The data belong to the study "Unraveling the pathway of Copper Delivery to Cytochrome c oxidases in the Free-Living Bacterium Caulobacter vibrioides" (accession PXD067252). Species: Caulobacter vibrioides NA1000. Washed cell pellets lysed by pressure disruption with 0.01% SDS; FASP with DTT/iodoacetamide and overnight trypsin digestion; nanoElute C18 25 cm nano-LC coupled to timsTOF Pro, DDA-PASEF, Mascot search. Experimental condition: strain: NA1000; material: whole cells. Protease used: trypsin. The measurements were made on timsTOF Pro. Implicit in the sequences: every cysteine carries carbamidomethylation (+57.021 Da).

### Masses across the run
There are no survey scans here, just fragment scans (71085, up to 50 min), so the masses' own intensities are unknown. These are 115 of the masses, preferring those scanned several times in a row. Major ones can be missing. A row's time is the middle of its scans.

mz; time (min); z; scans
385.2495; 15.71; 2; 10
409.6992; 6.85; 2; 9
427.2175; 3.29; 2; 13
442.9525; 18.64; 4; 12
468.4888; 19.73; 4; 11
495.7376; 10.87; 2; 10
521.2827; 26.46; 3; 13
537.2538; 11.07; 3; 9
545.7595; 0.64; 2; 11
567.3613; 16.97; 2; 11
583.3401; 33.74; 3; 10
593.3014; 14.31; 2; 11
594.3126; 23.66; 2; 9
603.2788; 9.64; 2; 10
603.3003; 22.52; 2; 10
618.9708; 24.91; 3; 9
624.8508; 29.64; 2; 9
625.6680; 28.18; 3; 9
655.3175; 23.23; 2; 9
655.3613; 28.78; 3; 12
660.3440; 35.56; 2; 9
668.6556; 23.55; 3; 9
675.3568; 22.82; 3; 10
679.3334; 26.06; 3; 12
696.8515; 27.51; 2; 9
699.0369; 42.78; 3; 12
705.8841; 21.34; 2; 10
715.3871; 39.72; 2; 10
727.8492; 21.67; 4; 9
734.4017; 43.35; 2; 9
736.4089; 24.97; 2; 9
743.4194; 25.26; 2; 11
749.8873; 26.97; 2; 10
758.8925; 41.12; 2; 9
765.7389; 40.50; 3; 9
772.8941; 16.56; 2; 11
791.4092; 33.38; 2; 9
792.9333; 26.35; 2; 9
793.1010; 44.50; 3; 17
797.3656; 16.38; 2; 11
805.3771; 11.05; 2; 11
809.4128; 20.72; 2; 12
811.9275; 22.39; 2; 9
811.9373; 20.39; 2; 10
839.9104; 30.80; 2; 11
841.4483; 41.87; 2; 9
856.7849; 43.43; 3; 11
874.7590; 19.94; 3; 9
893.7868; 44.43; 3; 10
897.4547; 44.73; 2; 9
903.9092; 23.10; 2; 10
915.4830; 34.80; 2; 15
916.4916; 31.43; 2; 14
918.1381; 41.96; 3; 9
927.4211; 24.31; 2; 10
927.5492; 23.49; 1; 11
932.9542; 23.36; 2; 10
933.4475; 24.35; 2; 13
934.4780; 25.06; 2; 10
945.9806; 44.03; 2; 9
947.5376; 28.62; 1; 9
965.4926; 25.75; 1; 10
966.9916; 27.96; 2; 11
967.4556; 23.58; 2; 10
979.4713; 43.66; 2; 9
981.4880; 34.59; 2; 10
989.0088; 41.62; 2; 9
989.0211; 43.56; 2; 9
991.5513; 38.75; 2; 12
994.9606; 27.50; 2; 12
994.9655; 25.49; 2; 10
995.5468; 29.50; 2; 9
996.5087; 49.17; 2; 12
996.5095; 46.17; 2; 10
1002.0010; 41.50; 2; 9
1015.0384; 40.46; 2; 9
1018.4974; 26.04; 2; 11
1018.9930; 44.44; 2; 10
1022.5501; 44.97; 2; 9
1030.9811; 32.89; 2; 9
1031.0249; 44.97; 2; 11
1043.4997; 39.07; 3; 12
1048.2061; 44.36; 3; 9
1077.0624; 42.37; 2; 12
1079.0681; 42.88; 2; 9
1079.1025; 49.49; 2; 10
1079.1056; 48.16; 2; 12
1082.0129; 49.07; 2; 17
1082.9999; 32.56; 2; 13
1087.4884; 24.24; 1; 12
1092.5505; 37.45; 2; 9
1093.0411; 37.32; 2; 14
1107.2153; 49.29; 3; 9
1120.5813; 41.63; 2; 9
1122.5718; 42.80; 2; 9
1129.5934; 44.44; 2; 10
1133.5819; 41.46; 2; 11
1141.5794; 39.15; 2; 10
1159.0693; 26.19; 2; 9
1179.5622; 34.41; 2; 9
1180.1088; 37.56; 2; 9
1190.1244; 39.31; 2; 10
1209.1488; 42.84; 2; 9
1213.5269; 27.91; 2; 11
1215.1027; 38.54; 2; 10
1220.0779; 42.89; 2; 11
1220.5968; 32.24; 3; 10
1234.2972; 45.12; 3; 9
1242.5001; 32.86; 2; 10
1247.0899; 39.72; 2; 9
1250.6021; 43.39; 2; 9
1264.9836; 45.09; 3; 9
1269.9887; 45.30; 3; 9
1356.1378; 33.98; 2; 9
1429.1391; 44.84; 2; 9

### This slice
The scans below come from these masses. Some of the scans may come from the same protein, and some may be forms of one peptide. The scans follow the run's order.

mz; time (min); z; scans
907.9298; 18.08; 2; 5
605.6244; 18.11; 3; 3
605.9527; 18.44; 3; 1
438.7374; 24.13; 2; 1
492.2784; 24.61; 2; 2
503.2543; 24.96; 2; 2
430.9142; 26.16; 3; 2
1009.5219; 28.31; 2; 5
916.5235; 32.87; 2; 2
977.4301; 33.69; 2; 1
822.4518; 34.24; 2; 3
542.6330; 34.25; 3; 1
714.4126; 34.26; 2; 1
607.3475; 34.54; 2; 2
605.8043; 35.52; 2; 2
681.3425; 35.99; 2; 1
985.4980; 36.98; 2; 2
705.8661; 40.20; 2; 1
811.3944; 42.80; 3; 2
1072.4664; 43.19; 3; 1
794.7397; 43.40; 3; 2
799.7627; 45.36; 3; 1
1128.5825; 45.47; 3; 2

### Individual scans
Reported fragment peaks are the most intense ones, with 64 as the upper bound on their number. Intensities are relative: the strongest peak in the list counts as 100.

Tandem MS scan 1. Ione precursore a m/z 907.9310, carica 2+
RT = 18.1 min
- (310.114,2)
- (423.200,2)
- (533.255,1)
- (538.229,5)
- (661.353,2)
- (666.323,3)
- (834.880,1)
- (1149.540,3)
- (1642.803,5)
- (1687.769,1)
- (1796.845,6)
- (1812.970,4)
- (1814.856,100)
ID: GDHLDKPEFDKEQEK
Match probability: 0.99
Annotated peaks:
533.255 y4
661.353 y5 +K
1149.540 y9
1642.803 y13
310.114 b3 +GDH
423.200 b4 +L
538.229 b5 +D
666.323 b6 +K
834.880 b14++
1814.856 p

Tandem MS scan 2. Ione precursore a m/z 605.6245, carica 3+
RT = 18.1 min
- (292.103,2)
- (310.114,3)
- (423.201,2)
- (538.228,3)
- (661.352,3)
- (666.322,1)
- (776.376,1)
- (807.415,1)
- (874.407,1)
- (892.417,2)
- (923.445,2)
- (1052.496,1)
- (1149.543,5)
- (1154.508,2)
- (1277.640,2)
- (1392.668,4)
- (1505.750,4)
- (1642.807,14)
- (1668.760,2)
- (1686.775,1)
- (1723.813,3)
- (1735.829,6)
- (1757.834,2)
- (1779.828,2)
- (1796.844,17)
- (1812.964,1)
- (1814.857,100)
The same neutral mass as scan 1, in a different charge state and at about the same time. The peaks in common include that scan's b3, b4, b5, b6, y5, y9 and y13.
ID: GDHLDKPEFDKEQEK
Match probability: 0.99
Annotated peaks:
661.352 y5
776.376 y6 +D
923.445 y7 +F
1052.496 y8 +E
1149.543 y9 +P
1277.640 y10 +K
1392.668 y11 +D
1505.750 y12 +L
1642.807 y13 +H
1757.834 y14 +D
310.114 b3 +GDH
423.201 b4 +L
538.228 b5 +D
666.322 b6 +K
892.417 b8 +PE
1154.508 b10 +FD
1668.760 b14
292.103 b3-H2O
874.407 b8-H2O
1814.857 p

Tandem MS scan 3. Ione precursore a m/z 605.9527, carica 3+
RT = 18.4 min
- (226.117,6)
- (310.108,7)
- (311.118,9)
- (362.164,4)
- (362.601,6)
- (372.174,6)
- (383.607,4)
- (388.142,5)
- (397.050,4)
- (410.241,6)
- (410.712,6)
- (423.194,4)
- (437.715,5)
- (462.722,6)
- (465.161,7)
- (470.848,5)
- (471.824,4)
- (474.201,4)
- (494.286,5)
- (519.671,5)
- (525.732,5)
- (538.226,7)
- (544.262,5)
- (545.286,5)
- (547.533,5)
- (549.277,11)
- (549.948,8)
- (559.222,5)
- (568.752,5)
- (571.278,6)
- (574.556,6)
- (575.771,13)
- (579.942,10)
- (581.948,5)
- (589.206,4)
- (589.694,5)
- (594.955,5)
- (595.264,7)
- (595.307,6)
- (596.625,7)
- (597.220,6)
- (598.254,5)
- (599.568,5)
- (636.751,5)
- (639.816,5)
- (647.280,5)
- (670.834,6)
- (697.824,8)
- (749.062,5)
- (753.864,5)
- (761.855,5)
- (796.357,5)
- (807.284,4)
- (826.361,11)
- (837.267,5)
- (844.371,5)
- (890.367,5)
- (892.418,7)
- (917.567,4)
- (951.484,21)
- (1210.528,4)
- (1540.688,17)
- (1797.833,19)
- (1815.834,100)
ID: GDHLDKPEFDKEQ[Deamidated]EK
Match probability: 0.40
Competing matches: other, probability 0.60
Annotated peaks:
462.722 y7++
575.771 y9++ +PE
639.816 y10++ +K
753.864 y12++ +LD
310.108 b3 +GDH
423.194 b4 +L
538.226 b5 +D
892.418 b8 +KPE
1540.688 b13
568.752 b10-H2O++
697.824 b12-NH3++
761.855 b13-H2O++
826.361 b14-H2O++
1815.834 p

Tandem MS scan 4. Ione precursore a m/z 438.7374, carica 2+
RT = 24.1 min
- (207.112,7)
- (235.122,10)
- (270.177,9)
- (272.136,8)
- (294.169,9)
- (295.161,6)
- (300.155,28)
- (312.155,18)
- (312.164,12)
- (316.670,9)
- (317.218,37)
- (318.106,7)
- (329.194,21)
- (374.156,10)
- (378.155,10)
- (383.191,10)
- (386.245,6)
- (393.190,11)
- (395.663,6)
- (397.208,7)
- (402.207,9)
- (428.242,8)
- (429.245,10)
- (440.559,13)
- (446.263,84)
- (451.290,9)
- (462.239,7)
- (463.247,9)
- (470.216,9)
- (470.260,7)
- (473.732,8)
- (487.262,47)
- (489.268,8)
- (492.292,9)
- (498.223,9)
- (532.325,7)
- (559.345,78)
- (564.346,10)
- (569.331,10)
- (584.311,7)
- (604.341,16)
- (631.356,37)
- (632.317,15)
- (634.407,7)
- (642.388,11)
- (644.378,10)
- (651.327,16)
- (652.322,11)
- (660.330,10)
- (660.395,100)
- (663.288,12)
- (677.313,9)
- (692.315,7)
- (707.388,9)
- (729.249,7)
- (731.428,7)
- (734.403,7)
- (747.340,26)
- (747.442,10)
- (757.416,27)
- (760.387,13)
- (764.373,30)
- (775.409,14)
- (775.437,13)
ID: TDTLEGLK
Match probability: 0.99
Annotated peaks:
317.218 y3 +GLK
446.263 y4 +E
559.345 y5 +L
660.395 y6 +T
775.409 y7 +D
642.388 y6-H2O
757.416 y7-H2O
300.155 int LEG

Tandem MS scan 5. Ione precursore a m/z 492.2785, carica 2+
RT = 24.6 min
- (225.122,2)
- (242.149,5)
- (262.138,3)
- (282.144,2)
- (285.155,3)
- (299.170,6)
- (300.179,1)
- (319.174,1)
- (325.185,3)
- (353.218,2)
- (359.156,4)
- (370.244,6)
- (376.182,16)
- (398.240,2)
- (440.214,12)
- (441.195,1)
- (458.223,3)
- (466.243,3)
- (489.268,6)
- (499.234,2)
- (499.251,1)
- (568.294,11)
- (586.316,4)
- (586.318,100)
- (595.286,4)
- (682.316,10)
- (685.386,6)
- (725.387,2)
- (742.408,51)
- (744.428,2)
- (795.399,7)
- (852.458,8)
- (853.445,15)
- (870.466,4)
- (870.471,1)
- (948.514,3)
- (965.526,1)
ID: LQGVPINDK
Match probability: 0.99
Annotated peaks:
262.138 y2 +DK
376.182 y3 +N
489.268 y4 +I
586.318 y5 +P
685.386 y6 +V
742.408 y7 +G
870.466 y8 +Q
242.149 b2 +LQ
299.170 b3 +G
398.240 b4 +V
359.156 y3-NH3
725.387 y7-NH3
852.458 y8-H2O
853.445 y8-NH3
225.122 b2-NH3
282.144 b3-NH3
370.244 a4
285.155 int QGV
325.185 int PIN
440.214 int PIND
Probably co-isolated: STLSEFGSR [z=2] - y3 319.174, y4 466.243, y5 595.286, y6 682.316, y7 795.399

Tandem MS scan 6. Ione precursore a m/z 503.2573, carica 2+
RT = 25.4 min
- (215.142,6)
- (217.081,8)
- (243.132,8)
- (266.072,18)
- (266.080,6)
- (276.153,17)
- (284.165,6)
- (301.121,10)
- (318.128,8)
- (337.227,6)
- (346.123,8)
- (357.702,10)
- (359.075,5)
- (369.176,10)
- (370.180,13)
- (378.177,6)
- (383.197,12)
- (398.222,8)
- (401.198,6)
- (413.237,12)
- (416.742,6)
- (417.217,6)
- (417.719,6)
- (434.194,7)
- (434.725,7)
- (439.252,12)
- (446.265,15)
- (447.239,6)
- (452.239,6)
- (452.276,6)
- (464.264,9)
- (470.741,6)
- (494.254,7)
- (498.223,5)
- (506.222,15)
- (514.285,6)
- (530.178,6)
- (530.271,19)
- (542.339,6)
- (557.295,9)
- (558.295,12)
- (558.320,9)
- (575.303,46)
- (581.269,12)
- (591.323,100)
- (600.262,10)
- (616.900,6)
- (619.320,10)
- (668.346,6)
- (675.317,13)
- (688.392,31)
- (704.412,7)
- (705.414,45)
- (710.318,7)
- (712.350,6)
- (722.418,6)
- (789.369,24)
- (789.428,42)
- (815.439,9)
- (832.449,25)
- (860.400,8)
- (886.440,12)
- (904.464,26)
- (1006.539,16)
Relative to scan 4, the neutral mass is about 129.04 Da heavier. Shifted by that mass: scan 4's y3 to 446.265 (y4 here), y4 to 575.303 (y5 here), y5 to 688.392 (y6 here), y6 to 789.428 (y7 here), y7 to 904.464 (y8 here).
ID: TDTLEGLKE
Match probability: 0.99
Annotated peaks:
276.153 y2 +KE
446.265 y4 +GL
575.303 y5 +E
688.392 y6 +L
789.428 y7 +T
904.464 y8 +D
217.081 b2 +TD
318.128 b3 +T
557.295 y5-H2O
886.440 y8-H2O
712.350 b7-H2O
494.254 p-H2O++
413.237 int LEGL

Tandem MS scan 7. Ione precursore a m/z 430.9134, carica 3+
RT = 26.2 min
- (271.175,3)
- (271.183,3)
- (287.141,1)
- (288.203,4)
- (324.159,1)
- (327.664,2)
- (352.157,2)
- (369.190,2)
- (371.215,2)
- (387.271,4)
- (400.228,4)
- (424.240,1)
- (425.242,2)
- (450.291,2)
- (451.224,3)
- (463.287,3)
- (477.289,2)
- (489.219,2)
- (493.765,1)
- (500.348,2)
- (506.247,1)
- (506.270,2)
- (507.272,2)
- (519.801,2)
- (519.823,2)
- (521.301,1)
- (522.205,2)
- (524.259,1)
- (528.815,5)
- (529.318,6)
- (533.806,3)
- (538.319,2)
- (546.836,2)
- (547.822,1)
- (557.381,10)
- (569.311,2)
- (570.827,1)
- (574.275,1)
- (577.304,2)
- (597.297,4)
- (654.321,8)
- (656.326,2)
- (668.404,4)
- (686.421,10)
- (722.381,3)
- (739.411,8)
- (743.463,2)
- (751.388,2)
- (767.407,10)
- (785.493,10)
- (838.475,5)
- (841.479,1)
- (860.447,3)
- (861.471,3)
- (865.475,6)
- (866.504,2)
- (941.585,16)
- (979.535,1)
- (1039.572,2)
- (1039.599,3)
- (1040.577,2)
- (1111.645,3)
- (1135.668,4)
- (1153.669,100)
ID: HPDRVEGLVLR
Match probability: 0.99
Annotated peaks:
288.203 y2 +LR
387.271 y3 +V
500.348 y4 +L
557.381 y5 +G
686.421 y6 +E
785.493 y7 +V
941.585 y8 +R
528.815 y9++ +D
1153.669 y10 +P
506.247 b4
271.175 y2-NH3
668.404 y6-H2O
1039.599 y9-NH3
519.801 y9-H2O++
1135.668 y10-H2O
489.219 b4-NH3
493.765 b9-NH3++
425.242 p-NH3+++
369.190 int PDR
597.297 int PDRVE
654.321 int PDRVEG
529.318 y9++ M+1

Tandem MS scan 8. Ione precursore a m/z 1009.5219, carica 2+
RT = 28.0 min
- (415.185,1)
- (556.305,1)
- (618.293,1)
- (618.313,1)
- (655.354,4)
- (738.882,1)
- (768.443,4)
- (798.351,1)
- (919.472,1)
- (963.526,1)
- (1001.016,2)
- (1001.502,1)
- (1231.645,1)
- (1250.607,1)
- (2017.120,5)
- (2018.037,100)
ID: GKPCVILHGGPGGAVNPTMR
Match probability: 0.60
Competing matches: other, probability 0.40
Annotated peaks:
618.293 y5
1250.607 y13
738.882 y15++ +IL
655.354 b6
768.443 b7 +L
1001.016 p-NH3++
2018.037 p

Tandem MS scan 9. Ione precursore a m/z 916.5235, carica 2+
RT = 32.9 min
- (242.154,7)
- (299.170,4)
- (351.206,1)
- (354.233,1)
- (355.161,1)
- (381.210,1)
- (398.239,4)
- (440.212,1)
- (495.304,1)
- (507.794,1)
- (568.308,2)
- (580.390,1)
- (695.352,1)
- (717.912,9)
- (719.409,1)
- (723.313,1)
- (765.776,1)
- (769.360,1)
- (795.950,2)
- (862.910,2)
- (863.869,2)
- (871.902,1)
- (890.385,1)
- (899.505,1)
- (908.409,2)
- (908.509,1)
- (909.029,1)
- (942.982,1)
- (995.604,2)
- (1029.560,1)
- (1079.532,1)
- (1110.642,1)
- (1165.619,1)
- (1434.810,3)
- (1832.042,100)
Relative to scan 5, the neutral mass is about 848.49 Da heavier. Shared peaks include scan 5's b2, b3 and b4. Shifted by that mass: that scan's y2 to 1110.642 (y9 here), y5 to 1434.810 (y12 here).
ID: LQGVPINDKHIETIVR
Match probability: 0.90
Annotated peaks:
995.604 y8
1110.642 y9 +D
1434.810 y12 +PIN
717.912 y12++
795.950 y14++ +GV
242.154 b2 +LQ
299.170 b3 +G
398.239 b4 +V
381.210 b4-NH3
1832.042 p

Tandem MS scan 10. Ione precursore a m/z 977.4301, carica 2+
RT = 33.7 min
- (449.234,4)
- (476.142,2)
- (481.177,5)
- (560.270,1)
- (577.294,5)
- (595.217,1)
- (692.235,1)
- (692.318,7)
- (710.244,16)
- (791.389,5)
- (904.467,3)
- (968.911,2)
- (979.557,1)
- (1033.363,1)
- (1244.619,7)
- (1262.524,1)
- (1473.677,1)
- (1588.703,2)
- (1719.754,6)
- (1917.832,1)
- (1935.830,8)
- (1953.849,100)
ID: FSMDGGDPDQIVDQGTGSK
Match probability: 0.99
Annotated peaks:
449.234 y5
577.294 y6 +Q
692.318 y7 +D
791.389 y8 +V
904.467 y9 +I
1244.619 y12 +PDQ
1473.677 y15 +GGD
1588.703 y16 +D
1719.754 y17 +M
481.177 b4
595.217 b6 +GG
710.244 b7 +D
1262.524 b12
560.270 y6-NH3
692.235 b7-H2O
1033.363 b10-NH3
968.911 p-NH3++
1953.849 p

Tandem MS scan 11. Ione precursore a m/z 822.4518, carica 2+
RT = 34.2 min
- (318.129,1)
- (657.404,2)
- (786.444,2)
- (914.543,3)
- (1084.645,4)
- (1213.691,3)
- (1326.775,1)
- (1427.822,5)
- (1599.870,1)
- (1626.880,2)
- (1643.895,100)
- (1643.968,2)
Relative to scan 6, this peptide measures about 638.39 Da heavier. Shared peaks include that scan's b3. Shifted by that mass: that scan's y2 to 914.543 (y8 here), y4 to 1084.645 (y10 here), y5 to 1213.691 (y11 here), y6 to 1326.775 (y12 here), y7 to 1427.822 (y13 here).
ID: TDTLEGLKENVIVGR
Match probability: 0.99
Annotated peaks:
657.404 y6
786.444 y7 +E
914.543 y8 +K
1084.645 y10 +GL
1213.691 y11 +E
1326.775 y12 +L
1427.822 y13 +T
318.129 b3 +TDT
1643.895 p

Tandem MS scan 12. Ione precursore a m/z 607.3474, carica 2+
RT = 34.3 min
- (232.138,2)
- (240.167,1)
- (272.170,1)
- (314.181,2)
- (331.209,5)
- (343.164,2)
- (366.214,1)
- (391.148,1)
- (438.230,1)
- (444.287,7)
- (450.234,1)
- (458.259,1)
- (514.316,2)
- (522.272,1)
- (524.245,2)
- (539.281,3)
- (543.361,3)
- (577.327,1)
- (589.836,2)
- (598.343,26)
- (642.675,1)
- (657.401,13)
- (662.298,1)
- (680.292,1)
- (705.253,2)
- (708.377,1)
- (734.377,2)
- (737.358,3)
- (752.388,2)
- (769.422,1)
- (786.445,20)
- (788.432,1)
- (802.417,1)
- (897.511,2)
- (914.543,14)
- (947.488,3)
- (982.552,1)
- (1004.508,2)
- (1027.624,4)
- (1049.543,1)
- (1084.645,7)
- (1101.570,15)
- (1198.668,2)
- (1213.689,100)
Relative to scan 11, this peptide measures about 430.21 Da lighter. The peaks in common include scan 11's y6, y7, y8 and y10.
ID: EGLKENVIVGR
Match probability: 0.99
Annotated peaks:
232.138 y2 +GR
331.209 y3 +V
444.287 y4 +I
543.361 y5 +V
657.401 y6 +N
786.445 y7 +E
914.543 y8 +K
1027.624 y9 +L
514.316 y9++
1084.645 y10 +G
982.552 b9
314.181 y3-NH3
769.422 y7-NH3
897.511 y8-NH3
539.281 b5-H2O
752.388 b7-H2O
598.343 p-H2O++
1213.689 p

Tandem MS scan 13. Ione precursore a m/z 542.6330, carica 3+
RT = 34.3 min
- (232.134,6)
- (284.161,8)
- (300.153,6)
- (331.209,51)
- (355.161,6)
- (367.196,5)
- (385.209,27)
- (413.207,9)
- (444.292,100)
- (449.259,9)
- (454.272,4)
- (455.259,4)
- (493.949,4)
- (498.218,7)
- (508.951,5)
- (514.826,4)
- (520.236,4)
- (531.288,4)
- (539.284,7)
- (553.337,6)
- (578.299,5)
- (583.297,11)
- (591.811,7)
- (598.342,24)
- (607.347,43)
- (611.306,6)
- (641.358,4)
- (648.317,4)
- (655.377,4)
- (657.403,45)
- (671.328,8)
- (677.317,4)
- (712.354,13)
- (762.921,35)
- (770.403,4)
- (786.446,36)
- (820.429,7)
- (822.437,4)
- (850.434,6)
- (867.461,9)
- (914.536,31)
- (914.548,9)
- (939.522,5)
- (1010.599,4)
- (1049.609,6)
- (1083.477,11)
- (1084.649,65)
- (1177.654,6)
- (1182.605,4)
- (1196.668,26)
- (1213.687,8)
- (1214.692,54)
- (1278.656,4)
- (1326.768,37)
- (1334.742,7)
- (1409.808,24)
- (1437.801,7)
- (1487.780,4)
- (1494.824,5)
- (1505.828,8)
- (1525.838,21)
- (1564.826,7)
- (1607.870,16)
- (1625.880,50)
Relative to scan 11, this peptide measures about 18.01 Da lighter. Recurring here: that scan's y6, y7, y8, y10, y11 and y12. Shifted by that mass: scan 11's y13 to 1409.808.
ID: TDT[Dehydrated]LEGLKENVIVGR
Match probability: 0.65
Competing matches: TD[Dehydrated]TLEGLKENVIVGR, probability 0.15; TDTLE[Dehydrated]GLKENVIVGR, probability 0.05; other, probability 0.15
Annotated peaks for the leading candidate:
331.209 y3 +VGR
444.292 y4 +I
657.403 y6 +NV
786.446 y7 +E
914.536 y8 +K
1084.649 y10 +GL
1213.687 y11 +E
607.347 y11++
1326.768 y12 +L
1409.808 y13 +T[Dehydrated]
762.921 y14++ +D
508.951 y14+++
413.207 b4
712.354 b7 +EGL
1182.605 b11
591.811 b11++
385.209 y7-NH3++
449.259 y8-NH3++
1010.599 y9-NH3
1196.668 y11-NH3
598.342 y11-H2O++
655.377 y12-NH3++
822.437 b8-H2O
583.297 b11-NH3++
1278.656 b12-NH3
1625.880 p
300.153 int LEG

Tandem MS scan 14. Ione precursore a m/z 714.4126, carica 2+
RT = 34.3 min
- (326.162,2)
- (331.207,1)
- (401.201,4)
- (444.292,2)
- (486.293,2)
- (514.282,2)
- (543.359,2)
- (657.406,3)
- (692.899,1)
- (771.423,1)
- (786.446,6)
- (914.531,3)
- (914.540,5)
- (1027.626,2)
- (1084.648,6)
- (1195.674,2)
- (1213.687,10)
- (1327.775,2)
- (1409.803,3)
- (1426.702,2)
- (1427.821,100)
Relative to scan 12, the neutral mass is about 214.13 Da heavier. Recurring here: that scan's y3, y4, y5, y6, y7, y8, y9 and y10.
ID: TLEGLKENVIVGR
Match probability: 0.99
Annotated peaks:
331.207 y3 +VGR
444.292 y4 +I
543.359 y5 +V
657.406 y6 +N
786.446 y7 +E
914.540 y8 +K
1027.626 y9 +L
1084.648 y10 +G
1213.687 y11 +E
401.201 b4
514.282 b5 +L
771.423 b7 +KE
1195.674 y11-H2O
486.293 a5
1427.821 p

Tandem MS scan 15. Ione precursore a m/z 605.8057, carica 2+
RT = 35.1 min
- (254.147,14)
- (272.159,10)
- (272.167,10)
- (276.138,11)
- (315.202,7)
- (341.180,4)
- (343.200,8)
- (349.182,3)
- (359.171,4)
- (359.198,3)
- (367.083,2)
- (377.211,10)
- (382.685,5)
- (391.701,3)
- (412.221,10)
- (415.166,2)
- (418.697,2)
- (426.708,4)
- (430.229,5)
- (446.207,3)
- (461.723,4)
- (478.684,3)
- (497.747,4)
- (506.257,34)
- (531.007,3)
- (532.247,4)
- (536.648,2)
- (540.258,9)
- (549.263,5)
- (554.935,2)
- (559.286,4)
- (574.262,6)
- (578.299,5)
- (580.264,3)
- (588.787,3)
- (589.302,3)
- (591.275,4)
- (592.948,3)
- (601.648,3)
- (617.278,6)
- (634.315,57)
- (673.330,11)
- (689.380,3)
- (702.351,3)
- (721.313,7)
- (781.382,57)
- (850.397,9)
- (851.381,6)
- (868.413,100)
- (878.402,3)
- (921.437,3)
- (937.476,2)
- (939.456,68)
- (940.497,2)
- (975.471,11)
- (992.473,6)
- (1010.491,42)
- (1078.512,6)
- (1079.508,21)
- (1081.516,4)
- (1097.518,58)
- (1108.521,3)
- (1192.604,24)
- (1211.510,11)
ID: ISAASFQETTR
Match probability: 0.99
Annotated peaks:
377.211 y3 +TTR
506.257 y4 +E
634.315 y5 +Q
781.382 y6 +F
868.413 y7 +S
939.456 y8 +A
1010.491 y9 +A
1097.518 y10 +S
549.263 y10++
272.159 b3 +ISA
343.200 b4 +A
430.229 b5 +S
359.198 y3-H2O
382.685 y6-NH3++
850.397 y7-H2O
851.381 y7-NH3
921.437 y8-H2O
992.473 y9-H2O
1079.508 y10-H2O
540.258 y10-H2O++
254.147 b3-H2O
412.221 b5-H2O
559.286 b6-H2O
315.202 a4

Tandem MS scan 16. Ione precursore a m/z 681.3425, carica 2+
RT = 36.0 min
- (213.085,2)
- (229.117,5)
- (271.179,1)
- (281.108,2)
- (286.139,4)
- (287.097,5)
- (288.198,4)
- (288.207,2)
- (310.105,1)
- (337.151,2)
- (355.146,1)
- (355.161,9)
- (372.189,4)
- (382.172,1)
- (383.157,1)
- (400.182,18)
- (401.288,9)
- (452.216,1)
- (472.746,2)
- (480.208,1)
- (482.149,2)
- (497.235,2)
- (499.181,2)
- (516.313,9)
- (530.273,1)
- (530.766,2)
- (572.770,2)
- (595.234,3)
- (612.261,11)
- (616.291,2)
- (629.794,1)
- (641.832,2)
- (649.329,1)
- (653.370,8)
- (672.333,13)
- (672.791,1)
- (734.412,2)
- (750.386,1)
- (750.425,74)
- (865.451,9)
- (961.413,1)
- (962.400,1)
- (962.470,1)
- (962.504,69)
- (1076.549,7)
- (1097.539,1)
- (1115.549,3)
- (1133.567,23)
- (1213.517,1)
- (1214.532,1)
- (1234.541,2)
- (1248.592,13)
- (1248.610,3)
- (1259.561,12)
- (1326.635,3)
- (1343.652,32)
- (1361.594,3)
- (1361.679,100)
ID: IDGNPDPHDILR
Match probability: 0.99
Annotated peaks:
401.288 y3 +ILR
516.313 y4 +D
653.370 y5 +H
750.425 y6 +P
865.451 y7 +D
962.504 y8 +P
1076.549 y9 +N
1133.567 y10 +G
1248.592 y11 +D
229.117 b2 +ID
286.139 b3 +G
400.182 b4 +N
497.235 b5 +P
612.261 b6 +D
271.179 y2-NH3
472.746 y8-H2O++
1115.549 y10-H2O
616.291 y11-NH3++
382.172 b4-H2O
383.157 b4-NH3
480.208 b5-NH3
595.234 b6-NH3
372.189 a4
672.333 p-H2O++
1361.679 p
213.085 int PD
287.097 int DGN

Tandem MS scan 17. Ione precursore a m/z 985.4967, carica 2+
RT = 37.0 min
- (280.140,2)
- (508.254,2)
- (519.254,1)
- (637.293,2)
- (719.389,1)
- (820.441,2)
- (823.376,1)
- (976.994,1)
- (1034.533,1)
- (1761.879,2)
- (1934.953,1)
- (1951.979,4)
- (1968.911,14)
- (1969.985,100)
ID: AHALDEWIDVTKDESLK
Match probability: 0.90
Annotated peaks:
719.389 y6
820.441 y7 +T
1034.533 y9 +DV
1761.879 y15
280.140 b3 +AHA
508.254 b5 +LD
637.293 b6 +E
823.376 b7 +W
976.994 p-NH3++
1969.985 p

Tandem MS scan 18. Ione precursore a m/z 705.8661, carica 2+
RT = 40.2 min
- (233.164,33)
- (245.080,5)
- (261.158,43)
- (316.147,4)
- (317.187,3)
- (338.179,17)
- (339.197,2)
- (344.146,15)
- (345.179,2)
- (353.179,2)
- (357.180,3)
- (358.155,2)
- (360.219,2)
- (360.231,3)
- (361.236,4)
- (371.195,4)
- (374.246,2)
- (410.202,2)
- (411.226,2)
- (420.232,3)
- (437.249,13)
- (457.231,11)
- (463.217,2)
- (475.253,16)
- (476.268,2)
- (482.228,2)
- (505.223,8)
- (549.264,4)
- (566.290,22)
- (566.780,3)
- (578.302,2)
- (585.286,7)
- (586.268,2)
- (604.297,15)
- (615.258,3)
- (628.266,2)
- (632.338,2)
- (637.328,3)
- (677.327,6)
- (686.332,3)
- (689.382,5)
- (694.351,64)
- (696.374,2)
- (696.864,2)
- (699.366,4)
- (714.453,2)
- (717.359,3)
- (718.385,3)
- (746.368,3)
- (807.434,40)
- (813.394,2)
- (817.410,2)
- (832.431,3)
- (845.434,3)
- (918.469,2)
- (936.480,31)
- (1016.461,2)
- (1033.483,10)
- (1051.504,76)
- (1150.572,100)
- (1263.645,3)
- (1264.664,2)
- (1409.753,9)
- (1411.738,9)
ID: FLVDEIQEVYR
Match probability: 0.99
Annotated peaks:
338.179 y2 +YR
437.249 y3 +V
566.290 y4 +E
694.351 y5 +Q
807.434 y6 +I
936.480 y7 +E
1051.504 y8 +D
1150.572 y9 +V
1263.645 y10 +L
632.338 y10++
261.158 b2 +FL
360.231 b3 +V
475.253 b4 +D
604.297 b5 +E
845.434 b7 +IQ
549.264 y4-NH3
677.327 y5-NH3
918.469 y7-H2O
1033.483 y8-H2O
566.780 y9-H2O++
699.366 b6-H2O
233.164 a2
696.864 p-H2O++
344.146 int VDE
353.179 int EIQ-H2O
371.195 int EIQ
457.231 int LVDE

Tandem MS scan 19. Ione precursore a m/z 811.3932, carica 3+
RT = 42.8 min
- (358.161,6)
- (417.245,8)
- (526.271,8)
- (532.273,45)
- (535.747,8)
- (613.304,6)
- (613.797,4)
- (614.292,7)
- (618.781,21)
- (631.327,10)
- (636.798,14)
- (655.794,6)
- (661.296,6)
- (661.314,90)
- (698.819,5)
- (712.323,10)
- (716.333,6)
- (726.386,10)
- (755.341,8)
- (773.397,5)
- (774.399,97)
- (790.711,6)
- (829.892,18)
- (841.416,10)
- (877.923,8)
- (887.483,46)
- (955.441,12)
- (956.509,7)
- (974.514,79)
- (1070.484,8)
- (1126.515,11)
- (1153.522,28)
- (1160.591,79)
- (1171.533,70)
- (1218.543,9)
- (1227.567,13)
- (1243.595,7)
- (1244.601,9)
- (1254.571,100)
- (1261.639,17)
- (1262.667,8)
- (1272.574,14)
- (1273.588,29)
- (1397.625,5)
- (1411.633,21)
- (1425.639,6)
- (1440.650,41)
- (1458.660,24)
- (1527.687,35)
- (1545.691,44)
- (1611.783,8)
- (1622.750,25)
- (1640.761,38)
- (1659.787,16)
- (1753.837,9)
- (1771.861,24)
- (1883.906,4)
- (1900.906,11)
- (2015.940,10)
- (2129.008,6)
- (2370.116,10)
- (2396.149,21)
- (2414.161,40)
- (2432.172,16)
ID: SRPNASLDDNTTWSLIEDIER
Match probability: 0.99
Annotated peaks:
417.245 y3 +IER
532.273 y4 +D
661.314 y5 +E
774.399 y6 +I
887.483 y7 +L
974.514 y8 +S
1160.591 y9 +W
1261.639 y10 +T
631.327 y10++
526.271 b5
613.304 b6 +S
726.386 b7 +L
841.416 b8 +D
1070.484 b10 +DN
535.747 b10++
1171.533 b11 +T
1272.574 b12 +T
636.798 b12++
1458.660 b13 +W
1545.691 b14 +S
829.892 b15++ +L
1771.861 b16 +I
1900.906 b17 +E
2015.940 b18 +D
2129.008 b19 +I
956.509 y8-H2O
1153.522 b11-H2O
1254.571 b12-H2O
1440.650 b13-H2O
1527.687 b14-H2O
1640.761 b15-H2O
1753.837 b16-H2O
877.923 b16-NH3++
2432.172 p
358.161 int IED

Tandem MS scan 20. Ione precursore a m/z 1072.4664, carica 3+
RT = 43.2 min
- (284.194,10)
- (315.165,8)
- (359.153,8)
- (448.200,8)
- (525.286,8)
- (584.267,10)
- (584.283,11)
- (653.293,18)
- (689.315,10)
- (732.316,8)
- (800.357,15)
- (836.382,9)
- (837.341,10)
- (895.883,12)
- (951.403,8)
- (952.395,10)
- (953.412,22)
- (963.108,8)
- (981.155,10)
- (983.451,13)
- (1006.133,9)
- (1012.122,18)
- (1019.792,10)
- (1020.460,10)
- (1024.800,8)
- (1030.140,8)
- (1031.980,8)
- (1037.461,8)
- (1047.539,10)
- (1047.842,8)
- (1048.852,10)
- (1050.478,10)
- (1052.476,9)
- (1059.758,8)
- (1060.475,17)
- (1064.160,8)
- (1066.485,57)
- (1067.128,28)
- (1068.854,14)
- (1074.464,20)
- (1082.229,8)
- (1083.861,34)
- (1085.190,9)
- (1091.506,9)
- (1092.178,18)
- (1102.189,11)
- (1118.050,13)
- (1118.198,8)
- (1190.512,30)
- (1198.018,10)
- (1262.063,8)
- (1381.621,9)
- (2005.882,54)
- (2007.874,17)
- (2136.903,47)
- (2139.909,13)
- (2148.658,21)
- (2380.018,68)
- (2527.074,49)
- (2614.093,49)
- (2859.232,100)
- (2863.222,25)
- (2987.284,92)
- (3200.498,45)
ID: EVEPFSFGWMPTSGPHEIYYEECGNPR
Match probability: 0.90
Annotated peaks:
732.316 y6
2005.882 y17
2136.903 y18 +M
2380.018 y20 +GW
1190.512 y20++
2527.074 y21 +F
2614.093 y22 +S
953.412 y24+++ +PF
2987.284 y25 +E
689.315 b6
836.382 b7 +F
895.883 y15-NH3++
584.267 b5-H2O

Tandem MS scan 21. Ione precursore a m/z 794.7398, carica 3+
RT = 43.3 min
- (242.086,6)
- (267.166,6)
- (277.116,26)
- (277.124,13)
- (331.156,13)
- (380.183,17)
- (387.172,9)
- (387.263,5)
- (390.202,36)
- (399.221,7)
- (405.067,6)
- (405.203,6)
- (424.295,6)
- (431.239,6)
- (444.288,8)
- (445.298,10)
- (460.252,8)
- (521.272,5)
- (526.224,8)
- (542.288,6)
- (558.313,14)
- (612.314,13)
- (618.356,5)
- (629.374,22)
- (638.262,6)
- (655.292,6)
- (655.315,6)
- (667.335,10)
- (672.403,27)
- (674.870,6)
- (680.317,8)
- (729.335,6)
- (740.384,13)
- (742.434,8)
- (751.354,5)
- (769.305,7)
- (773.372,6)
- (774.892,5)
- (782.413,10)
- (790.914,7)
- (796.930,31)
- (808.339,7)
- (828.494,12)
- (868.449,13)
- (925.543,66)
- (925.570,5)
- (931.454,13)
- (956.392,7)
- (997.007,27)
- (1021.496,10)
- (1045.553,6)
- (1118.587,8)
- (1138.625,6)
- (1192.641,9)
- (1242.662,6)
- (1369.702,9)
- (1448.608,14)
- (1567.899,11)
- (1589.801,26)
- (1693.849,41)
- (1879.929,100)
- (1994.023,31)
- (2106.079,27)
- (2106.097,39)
ID: FEIIWDAGHASTEPGVIDGLVR
Match probability: 0.90
Annotated peaks:
444.288 y4
672.403 y6 +ID
828.494 y8 +GV
925.543 y9 +P
1242.662 y12 +STE
1693.849 y17
1879.929 y18 +W
997.007 y19++ +I
2106.097 y20 +I
277.116 b2 +FE
390.202 b3 +I
729.335 b13++
542.288 y5-NH3
931.454 y18-H2O++
399.221 int IDGL

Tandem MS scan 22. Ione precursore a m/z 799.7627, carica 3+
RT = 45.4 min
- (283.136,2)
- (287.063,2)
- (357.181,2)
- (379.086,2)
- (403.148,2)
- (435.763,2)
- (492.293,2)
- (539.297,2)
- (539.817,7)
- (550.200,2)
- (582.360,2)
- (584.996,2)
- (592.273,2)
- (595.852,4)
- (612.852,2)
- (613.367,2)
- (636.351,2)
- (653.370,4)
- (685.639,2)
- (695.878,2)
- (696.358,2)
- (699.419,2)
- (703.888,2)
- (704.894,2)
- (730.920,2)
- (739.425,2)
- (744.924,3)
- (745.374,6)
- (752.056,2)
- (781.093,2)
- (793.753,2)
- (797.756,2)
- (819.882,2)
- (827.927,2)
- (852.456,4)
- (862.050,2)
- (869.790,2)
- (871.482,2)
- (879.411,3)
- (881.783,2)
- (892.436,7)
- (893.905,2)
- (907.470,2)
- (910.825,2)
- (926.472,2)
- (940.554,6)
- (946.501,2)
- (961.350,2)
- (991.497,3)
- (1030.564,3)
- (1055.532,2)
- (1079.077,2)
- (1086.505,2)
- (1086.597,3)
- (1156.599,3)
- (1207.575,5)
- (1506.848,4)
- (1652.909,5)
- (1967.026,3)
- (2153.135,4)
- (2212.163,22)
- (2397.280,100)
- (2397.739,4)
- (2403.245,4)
ID: GKGPFVVIAAHLDTVFPEGTDVK
Match probability: 0.90
Annotated peaks:
745.374 y7
892.436 y8 +F
991.497 y9 +V
1207.575 y11 +DT
2212.163 y21
940.554 b10
595.852 b12++ +HL
653.370 b13++ +D
703.888 b14++ +T
1652.909 b16 +VF
793.753 p-H2O+++
2397.280 p

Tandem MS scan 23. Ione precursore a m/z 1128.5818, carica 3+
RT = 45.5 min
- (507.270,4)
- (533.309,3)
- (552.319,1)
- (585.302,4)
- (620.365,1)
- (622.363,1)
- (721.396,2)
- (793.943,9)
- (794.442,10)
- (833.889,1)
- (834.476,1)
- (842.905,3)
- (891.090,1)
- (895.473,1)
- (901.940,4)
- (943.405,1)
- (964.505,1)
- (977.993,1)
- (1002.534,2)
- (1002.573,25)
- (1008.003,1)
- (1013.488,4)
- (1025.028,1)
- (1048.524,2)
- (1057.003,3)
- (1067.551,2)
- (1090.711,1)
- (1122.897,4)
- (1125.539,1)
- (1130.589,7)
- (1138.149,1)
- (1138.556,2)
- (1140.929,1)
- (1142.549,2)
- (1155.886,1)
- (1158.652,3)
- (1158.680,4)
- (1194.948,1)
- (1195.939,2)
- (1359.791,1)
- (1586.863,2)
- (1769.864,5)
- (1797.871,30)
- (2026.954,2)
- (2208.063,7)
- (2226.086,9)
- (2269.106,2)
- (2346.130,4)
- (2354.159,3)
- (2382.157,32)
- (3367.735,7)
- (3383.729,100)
ID: ALGYKPTYQASSTDSNIPMSLGVPALTIGAGFR
Match probability: 0.90
Annotated peaks:
507.270 y5
721.396 y7 +TI
834.476 y8 +L
1002.573 y10 +PA
1158.652 y12 +GV
1586.863 y16
793.943 y16++
533.309 b5
842.905 b16++
1797.871 b17 +I
1013.488 b19++ +PM
1057.003 b20++ +S
2226.086 b21 +L
2382.157 b23 +GV
833.889 b16-H2O++
2208.063 b21-H2O
1769.864 a17
1122.897 p-NH3+++
3383.729 p
794.442 y16++ M+1

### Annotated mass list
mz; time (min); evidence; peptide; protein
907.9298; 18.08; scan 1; GDHLDKPEFDKEQEK; rpoC
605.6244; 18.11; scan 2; GDHLDKPEFDKEQEK; rpoC
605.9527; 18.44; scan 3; GDHLDKPEFDKEQ[Deamidated]EK (only a guess); rpoC, if the peptide is right
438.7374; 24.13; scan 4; TDTLEGLK; rpoC
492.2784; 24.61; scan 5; LQGVPINDK; rpoC
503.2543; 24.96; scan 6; TDTLEGLKE; rpoC
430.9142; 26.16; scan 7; HPDRVEGLVLR; Proline iminopeptidase (A0A0H3C7R9)
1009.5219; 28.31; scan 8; GKPCVILHGGPGGAVNPTMR (uncertain); Proline iminopeptidase (A0A0H3C7R9), if the peptide is right
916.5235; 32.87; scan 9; LQGVPINDKHIETIVR; rpoC
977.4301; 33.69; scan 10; FSMDGGDPDQIVDQGTGSK; Aminoacyl-histidine dipeptidase (A0A0H3CE08)
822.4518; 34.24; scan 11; TDTLEGLKENVIVGR; rpoC
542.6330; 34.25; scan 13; TDT[Dehydrated]LEGLKENVIVGR (site uncertain); rpoC
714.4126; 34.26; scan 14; TLEGLKENVIVGR; rpoC
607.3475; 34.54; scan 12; EGLKENVIVGR; rpoC
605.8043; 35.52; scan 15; ISAASFQETTR; rpoC
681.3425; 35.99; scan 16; IDGNPDPHDILR; rpoC
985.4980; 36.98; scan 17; AHALDEWIDVTKDESLK; Aminoacyl-histidine dipeptidase (A0A0H3CE08)
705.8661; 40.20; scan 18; FLVDEIQEVYR; rpoC
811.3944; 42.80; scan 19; SRPNASLDDNTTWSLIEDIER; Proline iminopeptidase (A0A0H3C7R9)
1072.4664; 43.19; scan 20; EVEPFSFGWMPTSGPHEIYYEECGNPR; Proline iminopeptidase (A0A0H3C7R9)
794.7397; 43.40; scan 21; FEIIWDAGHASTEPGVIDGLVR; Proline iminopeptidase (A0A0H3C7R9)
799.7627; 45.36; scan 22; GKGPFVVIAAHLDTVFPEGTDVK; Aminoacyl-histidine dipeptidase (A0A0H3CE08)
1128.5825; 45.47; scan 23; ALGYKPTYQASSTDSNIPMSLGVPALTIGAGFR; Aminoacyl-histidine dipeptidase (A0A0H3CE08)

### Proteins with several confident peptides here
- Scans 1, 2, 4, 5, 6, 9, 11, 12, 13, 14, 15, 16 and 18: 11 peptides of DNA-directed RNA polymerase subunit beta' (rpoC, Q9AAU1). These scans cover residues 1207-1218, 1228-1254, 1273-1287, 1316-1326 and 1337-1351 of its 1396 residues. Scan 3 may belong here too.
- Scans 7, 19, 20 and 21: 4 peptides of Proline iminopeptidase (CCNA_01285, A0A0H3C7R9). These scans cover residues 21-47, 88-108, 137-147 and 300-321 of its 329 residues. Scan 8 may belong here too.
- Scans 10, 17, 22 and 23: 4 peptides of Aminoacyl-histidine dipeptidase (CCNA_03127, A0A0H3CE08). These scans cover residues 111-133, 208-226, 364-396 and 400-416 of its 432 residues.